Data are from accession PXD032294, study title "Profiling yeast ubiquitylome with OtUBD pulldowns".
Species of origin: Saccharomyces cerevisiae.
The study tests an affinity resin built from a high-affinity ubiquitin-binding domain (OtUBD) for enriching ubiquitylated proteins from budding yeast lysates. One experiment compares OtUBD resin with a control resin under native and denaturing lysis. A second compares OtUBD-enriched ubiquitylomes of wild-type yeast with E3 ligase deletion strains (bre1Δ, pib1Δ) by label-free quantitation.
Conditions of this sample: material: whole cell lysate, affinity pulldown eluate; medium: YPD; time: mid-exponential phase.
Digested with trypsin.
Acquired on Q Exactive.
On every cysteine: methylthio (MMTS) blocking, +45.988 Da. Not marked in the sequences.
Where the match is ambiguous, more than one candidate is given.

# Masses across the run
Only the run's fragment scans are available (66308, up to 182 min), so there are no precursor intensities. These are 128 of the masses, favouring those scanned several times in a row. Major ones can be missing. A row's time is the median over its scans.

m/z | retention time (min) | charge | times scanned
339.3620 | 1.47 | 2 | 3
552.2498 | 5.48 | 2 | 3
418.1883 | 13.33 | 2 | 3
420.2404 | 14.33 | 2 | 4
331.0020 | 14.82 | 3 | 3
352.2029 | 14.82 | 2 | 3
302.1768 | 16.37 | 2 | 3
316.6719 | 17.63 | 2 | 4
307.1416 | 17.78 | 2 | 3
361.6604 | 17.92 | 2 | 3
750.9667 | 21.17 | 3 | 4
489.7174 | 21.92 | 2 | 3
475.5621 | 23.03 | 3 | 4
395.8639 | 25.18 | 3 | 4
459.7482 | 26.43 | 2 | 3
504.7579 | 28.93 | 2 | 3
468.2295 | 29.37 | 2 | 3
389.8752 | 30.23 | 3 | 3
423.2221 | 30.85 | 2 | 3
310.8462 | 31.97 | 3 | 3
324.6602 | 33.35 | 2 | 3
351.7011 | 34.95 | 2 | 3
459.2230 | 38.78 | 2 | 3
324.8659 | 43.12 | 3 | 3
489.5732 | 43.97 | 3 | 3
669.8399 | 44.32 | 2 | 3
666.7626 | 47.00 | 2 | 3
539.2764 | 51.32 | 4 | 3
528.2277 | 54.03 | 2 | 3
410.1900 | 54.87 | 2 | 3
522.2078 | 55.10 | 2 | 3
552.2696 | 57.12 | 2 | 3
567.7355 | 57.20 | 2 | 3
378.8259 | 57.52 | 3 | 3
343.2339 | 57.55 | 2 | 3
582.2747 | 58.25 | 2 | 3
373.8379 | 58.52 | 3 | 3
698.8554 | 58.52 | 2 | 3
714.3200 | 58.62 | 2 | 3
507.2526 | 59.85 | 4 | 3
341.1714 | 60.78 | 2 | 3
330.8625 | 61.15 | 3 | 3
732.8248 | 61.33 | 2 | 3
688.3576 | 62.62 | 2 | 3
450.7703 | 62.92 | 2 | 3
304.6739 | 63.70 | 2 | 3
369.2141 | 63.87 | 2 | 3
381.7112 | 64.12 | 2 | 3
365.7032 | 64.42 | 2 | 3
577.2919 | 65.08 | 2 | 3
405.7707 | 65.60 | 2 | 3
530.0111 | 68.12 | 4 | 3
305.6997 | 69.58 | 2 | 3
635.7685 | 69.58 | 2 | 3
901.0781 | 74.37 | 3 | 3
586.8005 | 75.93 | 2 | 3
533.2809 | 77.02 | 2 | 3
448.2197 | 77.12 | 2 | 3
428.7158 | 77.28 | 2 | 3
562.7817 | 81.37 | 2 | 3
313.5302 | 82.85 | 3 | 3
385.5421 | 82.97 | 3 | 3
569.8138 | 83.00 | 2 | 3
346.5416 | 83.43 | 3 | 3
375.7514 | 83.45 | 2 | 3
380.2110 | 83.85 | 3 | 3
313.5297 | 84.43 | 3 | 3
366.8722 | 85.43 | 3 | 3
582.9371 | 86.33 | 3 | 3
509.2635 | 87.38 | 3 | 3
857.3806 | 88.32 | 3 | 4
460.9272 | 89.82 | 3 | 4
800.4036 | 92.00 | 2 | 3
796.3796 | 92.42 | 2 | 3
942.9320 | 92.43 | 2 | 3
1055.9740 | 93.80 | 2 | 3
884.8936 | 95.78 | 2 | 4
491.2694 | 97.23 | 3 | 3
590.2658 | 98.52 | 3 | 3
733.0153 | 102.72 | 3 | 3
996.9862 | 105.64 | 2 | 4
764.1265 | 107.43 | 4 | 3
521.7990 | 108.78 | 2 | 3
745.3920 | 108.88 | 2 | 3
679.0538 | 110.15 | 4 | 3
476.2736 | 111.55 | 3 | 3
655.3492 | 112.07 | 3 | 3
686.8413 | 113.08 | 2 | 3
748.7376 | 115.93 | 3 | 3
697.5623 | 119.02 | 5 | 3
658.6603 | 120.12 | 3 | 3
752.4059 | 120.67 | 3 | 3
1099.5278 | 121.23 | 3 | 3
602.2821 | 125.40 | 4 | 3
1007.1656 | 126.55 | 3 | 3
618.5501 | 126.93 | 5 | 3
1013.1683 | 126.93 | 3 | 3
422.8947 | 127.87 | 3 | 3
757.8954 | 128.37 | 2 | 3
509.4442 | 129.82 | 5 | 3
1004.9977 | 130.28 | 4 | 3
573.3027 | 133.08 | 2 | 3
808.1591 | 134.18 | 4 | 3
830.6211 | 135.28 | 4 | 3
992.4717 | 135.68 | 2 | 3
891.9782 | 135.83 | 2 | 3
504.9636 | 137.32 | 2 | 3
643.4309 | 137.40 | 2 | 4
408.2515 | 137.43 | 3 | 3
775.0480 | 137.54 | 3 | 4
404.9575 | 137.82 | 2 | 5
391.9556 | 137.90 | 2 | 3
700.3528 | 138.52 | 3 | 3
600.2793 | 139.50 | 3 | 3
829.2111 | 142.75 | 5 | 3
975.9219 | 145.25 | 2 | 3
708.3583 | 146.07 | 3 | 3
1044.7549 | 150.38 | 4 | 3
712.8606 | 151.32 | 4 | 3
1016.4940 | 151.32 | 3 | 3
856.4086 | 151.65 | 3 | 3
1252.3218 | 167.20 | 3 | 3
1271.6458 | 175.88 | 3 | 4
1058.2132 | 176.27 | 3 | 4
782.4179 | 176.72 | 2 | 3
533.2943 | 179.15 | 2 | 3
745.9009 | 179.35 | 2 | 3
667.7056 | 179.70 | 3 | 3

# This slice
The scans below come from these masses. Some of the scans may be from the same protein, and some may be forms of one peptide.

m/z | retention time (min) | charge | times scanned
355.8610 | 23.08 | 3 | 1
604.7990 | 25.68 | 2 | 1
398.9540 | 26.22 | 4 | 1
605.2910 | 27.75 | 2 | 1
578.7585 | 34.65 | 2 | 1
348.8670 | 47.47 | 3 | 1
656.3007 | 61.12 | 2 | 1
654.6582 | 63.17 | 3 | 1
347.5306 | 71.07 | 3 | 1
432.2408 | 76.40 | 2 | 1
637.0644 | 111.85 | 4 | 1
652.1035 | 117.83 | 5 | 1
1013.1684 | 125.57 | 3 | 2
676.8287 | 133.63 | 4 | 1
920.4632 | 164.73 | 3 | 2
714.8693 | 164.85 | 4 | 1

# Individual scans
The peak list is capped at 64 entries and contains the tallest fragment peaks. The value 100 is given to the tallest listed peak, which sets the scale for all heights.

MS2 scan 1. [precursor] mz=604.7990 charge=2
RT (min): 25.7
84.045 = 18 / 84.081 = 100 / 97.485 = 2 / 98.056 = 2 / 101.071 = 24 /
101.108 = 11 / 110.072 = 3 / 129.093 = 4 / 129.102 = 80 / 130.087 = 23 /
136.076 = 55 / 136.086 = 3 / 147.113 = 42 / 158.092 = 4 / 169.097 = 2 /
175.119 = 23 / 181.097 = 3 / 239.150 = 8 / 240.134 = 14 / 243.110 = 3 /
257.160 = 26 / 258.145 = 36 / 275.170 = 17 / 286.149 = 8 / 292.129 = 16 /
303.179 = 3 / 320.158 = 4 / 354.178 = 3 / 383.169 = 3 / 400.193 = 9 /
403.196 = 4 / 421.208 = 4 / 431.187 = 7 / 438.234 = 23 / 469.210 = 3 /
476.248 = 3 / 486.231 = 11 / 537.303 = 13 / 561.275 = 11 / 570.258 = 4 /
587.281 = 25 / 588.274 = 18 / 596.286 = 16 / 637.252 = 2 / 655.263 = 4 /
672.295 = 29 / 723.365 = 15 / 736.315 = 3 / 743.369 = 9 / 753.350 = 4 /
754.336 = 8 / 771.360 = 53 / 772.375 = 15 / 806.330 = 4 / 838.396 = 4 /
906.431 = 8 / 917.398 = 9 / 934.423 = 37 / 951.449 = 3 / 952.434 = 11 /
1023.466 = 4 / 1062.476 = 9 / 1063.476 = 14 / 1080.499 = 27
Ion assignments: 147.11 is y1 +K; 275.17 is y2 +Q; 438.23 is y3 +Y; 537.30 is y4 +V; 723.37 is y6 +GE; 838.40 is y7 +D; 952.43 is y8 +N; 1023.47 is y9 +A; 1080.50 is y10 +G; 257.16 is b3 +KGA; 486.23 is b5 +ND; 672.30 is b7 +GE; 771.36 is b8 +V; 934.42 is b9 +Y; 1062.48 is b10 +Q; 129.10 is y1-H2O; 130.09 is y1-NH3; 258.15 is y2-NH3; 421.21 is y3-NH3; 1063.48 is y10-NH3; 169.10 is b2-NH3; 239.15 is b3-H2O; 240.13 is b3-NH3; 354.18 is b4-NH3; 655.26 is b7-NH3; 753.35 is b8-H2O; 754.34 is b8-NH3; 917.40 is b9-NH3; 101.11 is a1; 743.37 is a8; 906.43 is a9; 596.29 is prec-NH3++; 243.11 is GAN internal; 292.13 is YQ internal; 84.05 is imm(E-H2O); 84.08 is imm(K-NH3); 101.07 is imm(Q); 136.08 is imm(Y)
Possible identities:
#1 KGANDGEVYQK [very strong, 99%]
Protein: Proteasome subunit alpha type-3 (PRE9, P23638)

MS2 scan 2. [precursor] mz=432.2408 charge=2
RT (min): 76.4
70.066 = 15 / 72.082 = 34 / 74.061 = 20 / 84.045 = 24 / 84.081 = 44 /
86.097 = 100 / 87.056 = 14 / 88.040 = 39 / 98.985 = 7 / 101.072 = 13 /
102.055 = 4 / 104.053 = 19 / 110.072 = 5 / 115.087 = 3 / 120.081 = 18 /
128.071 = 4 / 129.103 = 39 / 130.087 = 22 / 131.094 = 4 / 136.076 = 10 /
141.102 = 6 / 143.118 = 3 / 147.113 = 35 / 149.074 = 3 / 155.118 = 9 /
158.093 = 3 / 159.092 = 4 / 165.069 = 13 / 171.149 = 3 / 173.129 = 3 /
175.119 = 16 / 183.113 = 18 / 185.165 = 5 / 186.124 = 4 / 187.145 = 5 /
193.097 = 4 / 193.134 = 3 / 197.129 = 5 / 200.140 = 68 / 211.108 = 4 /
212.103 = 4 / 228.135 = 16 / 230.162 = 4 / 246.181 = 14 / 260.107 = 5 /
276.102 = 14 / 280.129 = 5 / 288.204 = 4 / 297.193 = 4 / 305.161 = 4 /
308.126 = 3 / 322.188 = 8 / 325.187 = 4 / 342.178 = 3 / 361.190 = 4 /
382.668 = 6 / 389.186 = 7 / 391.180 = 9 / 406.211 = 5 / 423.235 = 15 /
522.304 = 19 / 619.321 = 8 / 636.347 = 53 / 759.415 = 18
Ion assignments: 175.12 is y1 +R; 322.19 is y2 +F; 423.24 is y3 +T; 522.30 is y4 +V; 636.35 is y5 +N; 228.14 is b2 +NL; 342.18 is b3 +N; 158.09 is y1-NH3; 305.16 is y2-NH3; 406.21 is y3-NH3; 619.32 is y5-NH3; 211.11 is b2-NH3; 87.06 is a1; 200.14 is a2; 72.08 is imm(V); 74.06 is imm(T); 86.10 is imm(L/I); 120.08 is imm(F)
Possible identities:
#1 NLNVTFR [very strong, 99%]
Protein: Translation initiation factor RLI1 (RLI1, Q03195)

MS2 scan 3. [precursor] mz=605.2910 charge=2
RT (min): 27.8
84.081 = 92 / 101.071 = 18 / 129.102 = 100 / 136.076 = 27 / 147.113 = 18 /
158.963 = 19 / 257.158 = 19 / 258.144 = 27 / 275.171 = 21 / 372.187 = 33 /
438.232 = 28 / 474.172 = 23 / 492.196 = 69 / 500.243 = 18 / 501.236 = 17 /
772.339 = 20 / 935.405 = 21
Compared with scan 1, this peptide measures about 0.98 Da heavier. The peaks in common include scan 1's b3, y1, y2 and y3. Shifted by that mass: scan 1's b8 to 772.34, b9 to 935.41.
Ion assignments: 147.11 is y1 +K; 275.17 is y2 +Q; 438.23 is y3 +Y; 257.16 is b3 +KGA; 372.19 is b4 +N(+0.98); 772.34 is b8; 935.41 is b9 +Y; 129.10 is y1-H2O; 258.14 is y2-NH3; 84.08 is imm(K-NH3); 101.07 is imm(Q); 136.08 is imm(Y)
Possible identities:
#1 KGAN(+0.98)DGEVYQK [strong, 95%]
Protein: Proteasome subunit alpha type-3 (PRE9, P23638)

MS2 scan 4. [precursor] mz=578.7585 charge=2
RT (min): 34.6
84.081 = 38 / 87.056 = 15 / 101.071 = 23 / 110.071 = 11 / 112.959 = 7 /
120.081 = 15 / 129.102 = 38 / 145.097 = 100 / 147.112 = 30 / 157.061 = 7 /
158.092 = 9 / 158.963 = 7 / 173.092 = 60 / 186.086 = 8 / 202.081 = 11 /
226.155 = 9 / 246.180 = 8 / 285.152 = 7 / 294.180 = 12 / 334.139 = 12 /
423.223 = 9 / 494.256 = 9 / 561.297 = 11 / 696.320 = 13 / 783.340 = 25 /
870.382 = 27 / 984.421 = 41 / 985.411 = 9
Ion assignments: 147.11 is y1 +K; 423.22 is y3 +FE; 494.26 is y4 +A; 696.32 is y6 +SD; 783.34 is y7 +S; 870.38 is y8 +S; 984.42 is y9 +N; 173.09 is b2 +TA; 129.10 is y1-H2O; 145.10 is a2; 158.09 is AN-CO internal; 186.09 is AN internal; 202.08 is NS internal; 334.14 is DAF internal; 84.08 is imm(K-NH3); 87.06 is imm(N); 120.08 is imm(F)
Possible identities:
#1 TANSSSDAFEK [very strong, 99%]
Protein: Protein MLP2 (MLP2, P40457)

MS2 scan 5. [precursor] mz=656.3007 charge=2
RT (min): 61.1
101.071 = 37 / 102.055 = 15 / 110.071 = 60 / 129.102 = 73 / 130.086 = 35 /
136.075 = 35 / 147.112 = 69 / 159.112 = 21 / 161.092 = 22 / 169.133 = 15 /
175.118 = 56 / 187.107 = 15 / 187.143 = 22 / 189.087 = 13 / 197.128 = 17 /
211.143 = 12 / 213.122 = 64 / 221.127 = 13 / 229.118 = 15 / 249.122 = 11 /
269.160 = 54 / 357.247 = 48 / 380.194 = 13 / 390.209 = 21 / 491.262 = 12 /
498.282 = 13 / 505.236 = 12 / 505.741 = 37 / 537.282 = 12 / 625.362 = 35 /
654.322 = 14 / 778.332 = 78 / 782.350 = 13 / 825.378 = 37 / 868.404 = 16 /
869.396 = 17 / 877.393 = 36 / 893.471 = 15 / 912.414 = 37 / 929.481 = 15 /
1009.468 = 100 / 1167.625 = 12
Ion assignments: 147.11 is y1 +K; 390.21 is y3 +GW; 491.26 is y4 +T; 654.32 is y5 +Y; 825.38 is y7 +GN; 912.41 is y8 +S; 1009.47 is y9 +P; 505.24 is y9++; 189.09 is b2 +TS; 129.10 is y1-H2O; 130.09 is y1-NH3; 161.09 is a2; 136.08 is imm(Y)
Possible identities:
#1 TSNPSGNYTGWK [very strong, 99%]
Protein: Proteasome subunit alpha type-3 (PRE9, P23638)

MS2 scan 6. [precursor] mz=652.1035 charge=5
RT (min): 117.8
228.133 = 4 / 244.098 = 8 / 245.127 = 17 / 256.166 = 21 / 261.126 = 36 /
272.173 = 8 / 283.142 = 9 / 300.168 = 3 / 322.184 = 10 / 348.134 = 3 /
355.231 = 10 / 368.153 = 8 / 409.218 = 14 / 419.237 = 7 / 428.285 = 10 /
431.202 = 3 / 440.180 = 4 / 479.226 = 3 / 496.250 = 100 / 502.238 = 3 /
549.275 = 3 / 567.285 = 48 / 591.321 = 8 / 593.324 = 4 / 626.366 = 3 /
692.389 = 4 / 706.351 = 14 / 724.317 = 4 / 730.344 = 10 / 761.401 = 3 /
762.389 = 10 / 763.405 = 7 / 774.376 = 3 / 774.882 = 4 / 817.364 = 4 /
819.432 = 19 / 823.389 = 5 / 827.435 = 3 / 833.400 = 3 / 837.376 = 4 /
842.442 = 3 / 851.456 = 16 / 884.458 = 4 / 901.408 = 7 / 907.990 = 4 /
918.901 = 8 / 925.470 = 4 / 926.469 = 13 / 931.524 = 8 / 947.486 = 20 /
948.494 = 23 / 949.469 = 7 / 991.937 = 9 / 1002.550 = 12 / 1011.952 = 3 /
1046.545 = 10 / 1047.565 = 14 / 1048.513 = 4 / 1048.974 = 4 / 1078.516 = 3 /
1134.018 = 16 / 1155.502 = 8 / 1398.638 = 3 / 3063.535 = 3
Ion assignments: 322.18 is y2 +FR; 409.22 is y3 +S; 496.25 is y4 +S; 567.29 is y5 +A; 730.34 is y6 +Y; 901.41 is y8 +GN; 261.13 is b2 +IM(+15.99); 479.23 is y4-NH3; 549.28 is y5-H2O; 431.20 is PFW internal
Possible identities:
#1 IM(+15.99)PFWAGAEHHDLHHHYFIGNYASSFR [strong, 90%]
Protein: C-4 methylsterol oxidase ERG25 (ERG25, P53045)

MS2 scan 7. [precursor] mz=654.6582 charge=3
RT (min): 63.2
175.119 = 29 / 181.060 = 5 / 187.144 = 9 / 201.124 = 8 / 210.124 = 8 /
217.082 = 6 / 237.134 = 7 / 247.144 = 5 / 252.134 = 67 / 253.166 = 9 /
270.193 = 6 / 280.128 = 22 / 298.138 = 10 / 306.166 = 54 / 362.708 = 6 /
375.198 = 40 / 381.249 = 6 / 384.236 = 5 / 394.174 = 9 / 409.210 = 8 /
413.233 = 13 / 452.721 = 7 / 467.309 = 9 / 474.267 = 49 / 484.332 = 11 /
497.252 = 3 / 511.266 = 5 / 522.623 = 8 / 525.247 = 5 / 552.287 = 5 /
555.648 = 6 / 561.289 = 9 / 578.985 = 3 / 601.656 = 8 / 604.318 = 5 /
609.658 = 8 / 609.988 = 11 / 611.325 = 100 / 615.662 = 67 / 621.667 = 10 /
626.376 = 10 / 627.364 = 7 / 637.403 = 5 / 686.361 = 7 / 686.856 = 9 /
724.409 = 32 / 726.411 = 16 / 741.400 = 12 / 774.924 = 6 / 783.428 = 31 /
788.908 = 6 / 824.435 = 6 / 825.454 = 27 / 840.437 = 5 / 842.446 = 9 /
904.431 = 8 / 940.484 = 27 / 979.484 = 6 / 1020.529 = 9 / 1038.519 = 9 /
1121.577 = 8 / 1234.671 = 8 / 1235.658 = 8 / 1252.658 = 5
Ion assignments: -
Possible identities: no confident match

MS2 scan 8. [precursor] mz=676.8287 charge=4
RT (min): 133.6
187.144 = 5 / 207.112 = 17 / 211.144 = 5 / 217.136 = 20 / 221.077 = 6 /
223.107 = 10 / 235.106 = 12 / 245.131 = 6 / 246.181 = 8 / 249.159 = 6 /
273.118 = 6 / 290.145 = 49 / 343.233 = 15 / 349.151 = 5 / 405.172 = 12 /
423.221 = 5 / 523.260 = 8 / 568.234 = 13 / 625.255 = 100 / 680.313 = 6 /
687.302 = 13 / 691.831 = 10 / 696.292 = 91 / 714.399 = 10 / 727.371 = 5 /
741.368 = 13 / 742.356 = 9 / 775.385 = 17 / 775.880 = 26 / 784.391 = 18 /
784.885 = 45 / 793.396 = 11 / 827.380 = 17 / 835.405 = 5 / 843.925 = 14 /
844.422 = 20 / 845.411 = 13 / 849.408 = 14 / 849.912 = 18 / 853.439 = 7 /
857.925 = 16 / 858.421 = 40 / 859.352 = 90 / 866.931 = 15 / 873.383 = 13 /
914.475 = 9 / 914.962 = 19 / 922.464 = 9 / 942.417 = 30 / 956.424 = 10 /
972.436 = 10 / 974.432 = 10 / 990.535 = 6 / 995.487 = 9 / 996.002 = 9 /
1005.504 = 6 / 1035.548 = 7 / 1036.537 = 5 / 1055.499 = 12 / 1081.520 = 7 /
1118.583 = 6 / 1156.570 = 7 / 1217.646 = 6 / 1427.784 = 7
Ion assignments: 290.15 is y2 +DR; 405.17 is y3 +D; 568.23 is y4 +Y; 625.26 is y5 +G; 696.29 is y6 +A; 859.35 is y7 +Y; 972.44 is y8 +I; 995.49 is y18++; 349.15 is b3 +QGY; 793.40 is b15++; 866.93 is b16++ +F; 273.12 is y2-NH3; 1055.50 is y19-NH3++; 1081.52 is b10-NH3; 691.83 is b13-NH3++; 741.37 is b14-NH3++; 784.39 is b15-H2O++; 784.89 is b15-NH3++; 857.93 is b16-H2O++; 858.42 is b16-NH3++; 914.48 is b17-H2O++; 914.96 is b17-NH3++; 996.00 is b18-H2O++; 207.11 is SF-CO internal; 235.11 is SF internal
Possible identities:
#1 QGYTQHGGLRPFGVSFIYAGYDDR [strong, 90%]
Protein: Proteasome subunit alpha type-3 (PRE9, P23638)

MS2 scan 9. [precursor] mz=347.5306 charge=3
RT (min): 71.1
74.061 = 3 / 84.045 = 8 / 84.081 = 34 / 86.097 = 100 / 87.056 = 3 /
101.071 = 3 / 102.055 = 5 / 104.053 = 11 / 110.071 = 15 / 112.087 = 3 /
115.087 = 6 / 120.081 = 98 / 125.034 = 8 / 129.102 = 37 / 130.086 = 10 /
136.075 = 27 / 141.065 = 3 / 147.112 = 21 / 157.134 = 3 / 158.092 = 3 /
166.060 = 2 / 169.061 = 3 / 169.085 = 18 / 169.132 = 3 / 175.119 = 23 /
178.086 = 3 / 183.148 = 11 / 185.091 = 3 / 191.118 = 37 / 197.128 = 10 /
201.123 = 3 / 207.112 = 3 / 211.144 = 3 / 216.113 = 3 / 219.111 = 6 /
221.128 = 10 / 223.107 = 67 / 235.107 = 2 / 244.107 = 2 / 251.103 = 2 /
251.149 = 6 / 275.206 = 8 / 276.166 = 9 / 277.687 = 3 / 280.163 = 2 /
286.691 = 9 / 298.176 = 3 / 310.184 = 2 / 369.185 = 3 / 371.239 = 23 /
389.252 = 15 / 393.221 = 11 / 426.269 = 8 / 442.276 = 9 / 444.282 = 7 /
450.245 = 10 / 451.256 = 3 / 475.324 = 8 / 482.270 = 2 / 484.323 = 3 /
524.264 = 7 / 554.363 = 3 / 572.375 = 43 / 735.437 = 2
Ion assignments: 147.11 is y1 +K; 74.06 is y1++; 275.21 is y2 +K; 475.32 is y4 +SL; 572.38 is y5 +P; 286.69 is y5++; 735.44 is y6 +Y; 219.11 is b2 +AF; 129.10 is y1-H2O; 130.09 is y1-NH3; 554.36 is y5-H2O; 277.69 is y5-H2O++; 191.12 is a2; 185.09 is PS internal; 201.12 is SL internal; 207.11 is FS-CO internal; 223.11 is SY-CO internal; 235.11 is FS internal; 251.10 is SY internal; 280.16 is PSL-H2O internal; 298.18 is PSL internal; 426.27 is PSLK internal; 84.08 is imm(K-NH3); 86.10 is imm(L/I); 120.08 is imm(F); 136.08 is imm(Y)
Possible identities:
#1 AFSYPSLKK [very strong, 99%]
Protein: Translation initiation factor RLI1 (RLI1, Q03195)

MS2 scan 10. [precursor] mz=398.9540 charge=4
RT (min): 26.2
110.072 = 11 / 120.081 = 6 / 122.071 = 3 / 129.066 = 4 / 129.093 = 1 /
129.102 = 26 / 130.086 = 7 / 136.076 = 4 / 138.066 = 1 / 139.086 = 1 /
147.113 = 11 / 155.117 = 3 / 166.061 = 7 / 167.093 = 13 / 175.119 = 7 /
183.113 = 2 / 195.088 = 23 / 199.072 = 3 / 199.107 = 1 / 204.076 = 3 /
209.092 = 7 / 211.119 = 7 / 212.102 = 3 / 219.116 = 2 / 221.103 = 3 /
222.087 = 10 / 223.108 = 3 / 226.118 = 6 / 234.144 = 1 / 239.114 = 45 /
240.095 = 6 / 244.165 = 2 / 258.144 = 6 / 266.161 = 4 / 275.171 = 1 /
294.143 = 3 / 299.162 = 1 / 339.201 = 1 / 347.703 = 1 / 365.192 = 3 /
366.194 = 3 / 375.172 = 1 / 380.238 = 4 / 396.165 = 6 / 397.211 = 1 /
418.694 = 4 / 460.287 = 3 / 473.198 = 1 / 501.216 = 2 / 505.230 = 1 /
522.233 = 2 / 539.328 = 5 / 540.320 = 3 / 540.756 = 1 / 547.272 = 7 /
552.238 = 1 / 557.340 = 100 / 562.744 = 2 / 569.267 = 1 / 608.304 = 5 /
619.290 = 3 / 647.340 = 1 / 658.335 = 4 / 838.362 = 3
Ion assignments: 147.11 is y1 +K; 275.17 is y2 +Q; 647.34 is y5 +DKE; 505.23 is y8++ +SQM(+15.99); 562.74 is y9++ +D; 619.29 is y10++ +L; 129.10 is y1-H2O; 130.09 is y1-NH3; 258.14 is y2-NH3; 339.20 is b3-NH3
Possible identities:
#1 INKLDSQM(+15.99)DKEQK [strong, 90%]
Protein: Translation initiation factor RLI1 (RLI1, Q03195)

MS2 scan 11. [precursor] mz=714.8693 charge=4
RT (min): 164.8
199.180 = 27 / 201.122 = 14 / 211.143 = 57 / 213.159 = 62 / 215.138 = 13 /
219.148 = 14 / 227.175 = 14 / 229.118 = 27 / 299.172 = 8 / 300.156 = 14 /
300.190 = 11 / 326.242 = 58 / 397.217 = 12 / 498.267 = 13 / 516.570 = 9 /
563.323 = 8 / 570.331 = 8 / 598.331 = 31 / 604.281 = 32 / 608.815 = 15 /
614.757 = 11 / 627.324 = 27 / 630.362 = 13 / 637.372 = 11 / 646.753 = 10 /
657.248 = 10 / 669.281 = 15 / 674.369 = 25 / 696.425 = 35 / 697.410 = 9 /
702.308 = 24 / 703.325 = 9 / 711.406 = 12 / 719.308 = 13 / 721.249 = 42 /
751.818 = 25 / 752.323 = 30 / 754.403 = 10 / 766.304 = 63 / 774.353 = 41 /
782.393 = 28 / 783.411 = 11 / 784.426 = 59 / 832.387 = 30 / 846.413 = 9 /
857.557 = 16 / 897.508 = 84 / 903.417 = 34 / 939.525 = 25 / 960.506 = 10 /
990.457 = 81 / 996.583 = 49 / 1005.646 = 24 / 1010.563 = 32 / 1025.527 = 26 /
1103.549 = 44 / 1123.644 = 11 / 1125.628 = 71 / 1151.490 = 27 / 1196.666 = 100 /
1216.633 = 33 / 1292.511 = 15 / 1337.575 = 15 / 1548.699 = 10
Ion assignments: 669.28 is y5; 1151.49 is y9; 1337.58 is y10 +W; 774.35 is y12++ +PI; 516.57 is y12+++; 300.19 is b3 +SVL; 637.37 is b6 +LSH; 784.43 is b7 +F; 897.51 is b8 +L; 996.58 is b9 +V; 1125.63 is b10 +E; 563.32 is b10++; 1196.67 is b11 +A; 300.16 is VEA internal; 326.24 is VLL internal; 498.27 is PIWT internal; 782.39 is PIWTFH internal
Possible identities:
#1 SVLLSHFLVEAIPIWTFHPMCEKL [strong, 90%]
Protein: C-4 methylsterol oxidase ERG25 (ERG25, P53045)

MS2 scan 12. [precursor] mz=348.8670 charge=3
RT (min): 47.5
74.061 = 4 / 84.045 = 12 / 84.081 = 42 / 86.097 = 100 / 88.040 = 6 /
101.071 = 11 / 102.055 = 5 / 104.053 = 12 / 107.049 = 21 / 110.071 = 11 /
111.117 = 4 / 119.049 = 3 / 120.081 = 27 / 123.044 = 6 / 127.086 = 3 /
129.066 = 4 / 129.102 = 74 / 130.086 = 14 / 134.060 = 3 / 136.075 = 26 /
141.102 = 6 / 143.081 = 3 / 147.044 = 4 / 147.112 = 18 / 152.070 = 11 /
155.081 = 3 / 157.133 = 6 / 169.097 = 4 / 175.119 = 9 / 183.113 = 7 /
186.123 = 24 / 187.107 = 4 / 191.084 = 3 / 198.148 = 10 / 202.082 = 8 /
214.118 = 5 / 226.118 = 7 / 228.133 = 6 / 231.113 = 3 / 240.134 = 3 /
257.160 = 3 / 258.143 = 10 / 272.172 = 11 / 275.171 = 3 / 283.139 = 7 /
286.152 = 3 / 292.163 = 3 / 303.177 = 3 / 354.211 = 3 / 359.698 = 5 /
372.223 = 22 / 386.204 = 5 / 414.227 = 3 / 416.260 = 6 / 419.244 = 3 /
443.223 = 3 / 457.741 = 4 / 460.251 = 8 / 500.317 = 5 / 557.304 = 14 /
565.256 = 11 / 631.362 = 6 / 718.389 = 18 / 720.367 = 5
Ion assignments: 147.11 is y1 +K; 74.06 is y1++; 275.17 is y2 +Q; 372.22 is y3 +P; 500.32 is y4 +K; 631.36 is y5 +M; 718.39 is y6 +S; 359.70 is y6++; 240.13 is y6+++; 228.13 is b2 +LN; 129.10 is y1-H2O; 130.09 is y1-NH3; 257.16 is y2-H2O; 258.14 is y2-NH3; 354.21 is y3-H2O; 457.74 is y8-NH3++; 84.05 is imm(Q-NH3); 84.08 is imm(K-NH3); 86.10 is imm(L/I); 101.07 is imm(Q); 104.05 is imm(M)
Possible identities:
#1 LNVSMKPQK [very strong, 99%]
Protein: Translation initiation factor RLI1 (RLI1, Q03195)

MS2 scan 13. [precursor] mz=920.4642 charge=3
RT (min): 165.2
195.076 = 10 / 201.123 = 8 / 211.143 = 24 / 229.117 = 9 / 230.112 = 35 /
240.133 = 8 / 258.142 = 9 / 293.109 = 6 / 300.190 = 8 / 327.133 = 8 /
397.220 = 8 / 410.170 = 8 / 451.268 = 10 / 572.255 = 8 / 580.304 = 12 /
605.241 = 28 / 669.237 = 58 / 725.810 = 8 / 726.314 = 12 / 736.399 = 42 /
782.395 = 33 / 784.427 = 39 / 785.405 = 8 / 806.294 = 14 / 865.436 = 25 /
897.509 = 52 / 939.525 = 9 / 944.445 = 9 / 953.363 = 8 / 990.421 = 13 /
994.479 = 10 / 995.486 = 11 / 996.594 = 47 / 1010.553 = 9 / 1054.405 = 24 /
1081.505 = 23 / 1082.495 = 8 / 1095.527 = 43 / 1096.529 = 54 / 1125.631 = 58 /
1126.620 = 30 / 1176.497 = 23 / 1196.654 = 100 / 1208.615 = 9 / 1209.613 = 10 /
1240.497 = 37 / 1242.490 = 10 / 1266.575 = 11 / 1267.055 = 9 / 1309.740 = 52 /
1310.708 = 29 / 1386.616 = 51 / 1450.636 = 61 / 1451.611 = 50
Relative to scan 11, this peptide measures about 97.08 Da lighter. Shared peaks include that scan's b3, b7, b8, b9, b10 and b11. Shifted by that mass, divided by the ion's charge: that scan's y9 to 1054.41 (y8 here), y10 to 1240.50 (y9 here), y12++ to 725.81 (y11++ here).
Ion assignments: 669.24 is y5; 806.29 is y6 +H; 953.36 is y7 +F; 1054.41 is y8 +T; 1240.50 is y9 +W; 1450.64 is y11 +PI; 725.81 is y11++; 300.19 is b3 +SVL; 784.43 is b7; 897.51 is b8 +L; 996.59 is b9 +V; 1125.63 is b10 +E; 1196.65 is b11 +A; 1309.74 is b12 +I; 258.14 is y2-H2O; 605.24 is y5-CH4SO; 1386.62 is y11-CH4SO; 201.12 is LS internal; 211.14 is IP internal; 229.12 is VE internal; 397.22 is PIW internal; 572.26 is WTFH internal; 782.40 is PIWTFH internal; 726.31 is y11++ 13C
Possible identities:
#1 SVLLSHFLVEAIPIWTFHPM(+15.99)CEK [very strong, 99%]
Protein: C-4 methylsterol oxidase ERG25 (ERG25, P53045)

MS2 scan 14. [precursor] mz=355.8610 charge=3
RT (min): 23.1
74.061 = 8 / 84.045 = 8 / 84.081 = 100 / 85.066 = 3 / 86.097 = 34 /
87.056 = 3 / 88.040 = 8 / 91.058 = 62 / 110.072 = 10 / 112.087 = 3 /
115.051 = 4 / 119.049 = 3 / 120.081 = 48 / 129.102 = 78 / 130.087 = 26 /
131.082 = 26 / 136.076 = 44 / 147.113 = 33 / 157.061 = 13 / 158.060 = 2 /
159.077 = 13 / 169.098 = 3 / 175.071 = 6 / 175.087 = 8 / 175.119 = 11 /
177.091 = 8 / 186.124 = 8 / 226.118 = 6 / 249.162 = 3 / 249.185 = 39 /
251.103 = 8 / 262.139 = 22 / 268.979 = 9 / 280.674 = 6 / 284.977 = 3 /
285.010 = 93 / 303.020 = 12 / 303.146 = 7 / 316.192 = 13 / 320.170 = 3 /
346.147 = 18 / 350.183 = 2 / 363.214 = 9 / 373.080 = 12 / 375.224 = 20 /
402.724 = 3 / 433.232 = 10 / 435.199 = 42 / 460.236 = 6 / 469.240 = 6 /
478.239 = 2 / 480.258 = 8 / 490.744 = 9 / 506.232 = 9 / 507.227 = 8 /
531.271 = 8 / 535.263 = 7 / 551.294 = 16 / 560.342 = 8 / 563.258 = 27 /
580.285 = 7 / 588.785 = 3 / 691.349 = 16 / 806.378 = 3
Ion assignments: 147.11 is y1 +K; 74.06 is y1++; 262.14 is y2 +D; 375.22 is y3 +I; 560.34 is y5 +GK; 280.67 is y5++; 316.19 is y6++ +A; 320.17 is b2 +YR; 435.20 is b3 +D; 506.23 is b4 +A; 563.26 is b5 +G; 691.35 is b6 +K; 402.72 is b7++ +I; 460.24 is b8++ +D; 129.10 is y1-H2O; 130.09 is y1-NH3; 303.15 is b2-NH3; 478.24 is a4; 535.26 is a5; 350.18 is prec-NH3+++; 84.08 is imm(K-NH3); 86.10 is imm(L/I); 88.04 is imm(D); 112.09 is imm(R-NH3); 136.08 is imm(Y)
Possible identities:
#1 YRDAGKIDK [very strong, 99%]
Protein: Large ribosomal subunit protein eL19A (RPL19A, P0CX82)

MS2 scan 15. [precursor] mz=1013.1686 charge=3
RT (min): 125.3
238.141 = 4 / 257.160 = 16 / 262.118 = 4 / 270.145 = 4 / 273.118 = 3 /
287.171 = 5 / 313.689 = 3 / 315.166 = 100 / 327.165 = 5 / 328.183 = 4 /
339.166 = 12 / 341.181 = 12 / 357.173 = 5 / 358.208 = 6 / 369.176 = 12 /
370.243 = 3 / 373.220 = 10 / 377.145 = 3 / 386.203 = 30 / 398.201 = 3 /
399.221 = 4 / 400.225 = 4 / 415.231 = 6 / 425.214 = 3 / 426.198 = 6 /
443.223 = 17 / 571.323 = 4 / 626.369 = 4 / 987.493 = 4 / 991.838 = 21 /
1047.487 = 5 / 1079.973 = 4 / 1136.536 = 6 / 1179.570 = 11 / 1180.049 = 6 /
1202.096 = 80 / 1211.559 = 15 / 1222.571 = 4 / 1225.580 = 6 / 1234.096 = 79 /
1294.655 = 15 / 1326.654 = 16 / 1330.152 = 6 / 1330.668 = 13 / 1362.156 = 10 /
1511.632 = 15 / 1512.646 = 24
Ion assignments: -
Possible identities: not identified

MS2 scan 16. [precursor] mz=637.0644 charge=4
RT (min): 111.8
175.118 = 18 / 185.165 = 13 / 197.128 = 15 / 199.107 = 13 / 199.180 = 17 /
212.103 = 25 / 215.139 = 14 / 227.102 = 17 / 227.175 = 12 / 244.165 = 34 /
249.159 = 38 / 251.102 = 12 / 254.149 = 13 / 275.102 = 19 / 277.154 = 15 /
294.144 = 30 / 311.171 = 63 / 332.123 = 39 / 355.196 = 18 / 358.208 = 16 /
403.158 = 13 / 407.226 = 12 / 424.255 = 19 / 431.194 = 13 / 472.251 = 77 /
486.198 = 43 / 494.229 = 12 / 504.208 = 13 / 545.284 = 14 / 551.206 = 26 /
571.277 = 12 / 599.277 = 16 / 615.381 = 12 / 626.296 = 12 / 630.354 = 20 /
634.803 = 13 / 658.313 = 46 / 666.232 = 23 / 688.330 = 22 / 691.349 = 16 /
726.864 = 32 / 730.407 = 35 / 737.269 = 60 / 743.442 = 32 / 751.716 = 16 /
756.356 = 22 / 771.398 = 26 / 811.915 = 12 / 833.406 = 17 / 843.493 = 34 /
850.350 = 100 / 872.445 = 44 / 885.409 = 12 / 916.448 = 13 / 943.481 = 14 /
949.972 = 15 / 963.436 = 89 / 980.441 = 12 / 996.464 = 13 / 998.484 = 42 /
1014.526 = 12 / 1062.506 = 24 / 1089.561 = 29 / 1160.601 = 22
Ion assignments: 244.17 is y2 +PK; 358.21 is y3 +N; 916.45 is y7; 634.80 is y10++ +QSH; 691.35 is y11++ +I; 726.86 is y12++ +A; 811.92 is y14++ +GI; 949.97 is y16++ +FE; 751.72 is y19+++ +PEK; 980.44 is b8; 626.30 is y10-NH3++; 275.10 is b2-H2O
Possible identities:
#1 (+42.01)-SYPEKFEGIAIQSHEDWKNPK [strong, 90%]
Protein: NADP-dependent alcohol dehydrogenase 6 (ADH6, Q04894)

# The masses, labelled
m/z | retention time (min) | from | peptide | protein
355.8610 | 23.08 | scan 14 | YRDAGKIDK | RPL19A
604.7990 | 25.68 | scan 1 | KGANDGEVYQK | PRE9
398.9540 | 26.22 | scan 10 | INKLDSQM(+15.99)DKEQK | RLI1
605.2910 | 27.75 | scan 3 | KGAN(+0.98)DGEVYQK | PRE9
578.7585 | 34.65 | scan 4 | TANSSSDAFEK | MLP2
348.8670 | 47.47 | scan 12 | LNVSMKPQK | RLI1
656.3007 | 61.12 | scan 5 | TSNPSGNYTGWK | PRE9
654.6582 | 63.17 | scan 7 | unknown | -
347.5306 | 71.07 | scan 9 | AFSYPSLKK | RLI1
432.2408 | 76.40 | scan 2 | NLNVTFR | RLI1
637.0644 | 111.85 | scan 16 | (+42.01)-SYPEKFEGIAIQSHEDWKNPK | ADH6
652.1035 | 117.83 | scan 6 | IM(+15.99)PFWAGAEHHDLHHHYFIGNYASSFR | ERG25
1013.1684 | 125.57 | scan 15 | unknown | -
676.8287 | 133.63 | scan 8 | QGYTQHGGLRPFGVSFIYAGYDDR | PRE9
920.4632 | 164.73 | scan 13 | SVLLSHFLVEAIPIWTFHPM(+15.99)CEK | ERG25
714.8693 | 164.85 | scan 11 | SVLLSHFLVEAIPIWTFHPMCEKL | ERG25

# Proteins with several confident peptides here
- Scans 1, 3, 5 and 8: 3 peptides of Proteasome subunit alpha type-3 (PRE9, P23638). These scans cover residues 120-143, 150-161 and 218-228 of its 258 residues.
- Scans 2, 9, 10 and 12: 4 peptides of Translation initiation factor RLI1 (RLI1, Q03195). These scans cover residues 353-361, 413-421, 567-573 and 583-595 of its 608 residues.
- Scans 6, 11 and 13: 3 peptides of C-4 methylsterol oxidase ERG25 (ERG25, P53045). These scans cover residues 104-127 and 248-274 of its 309 residues.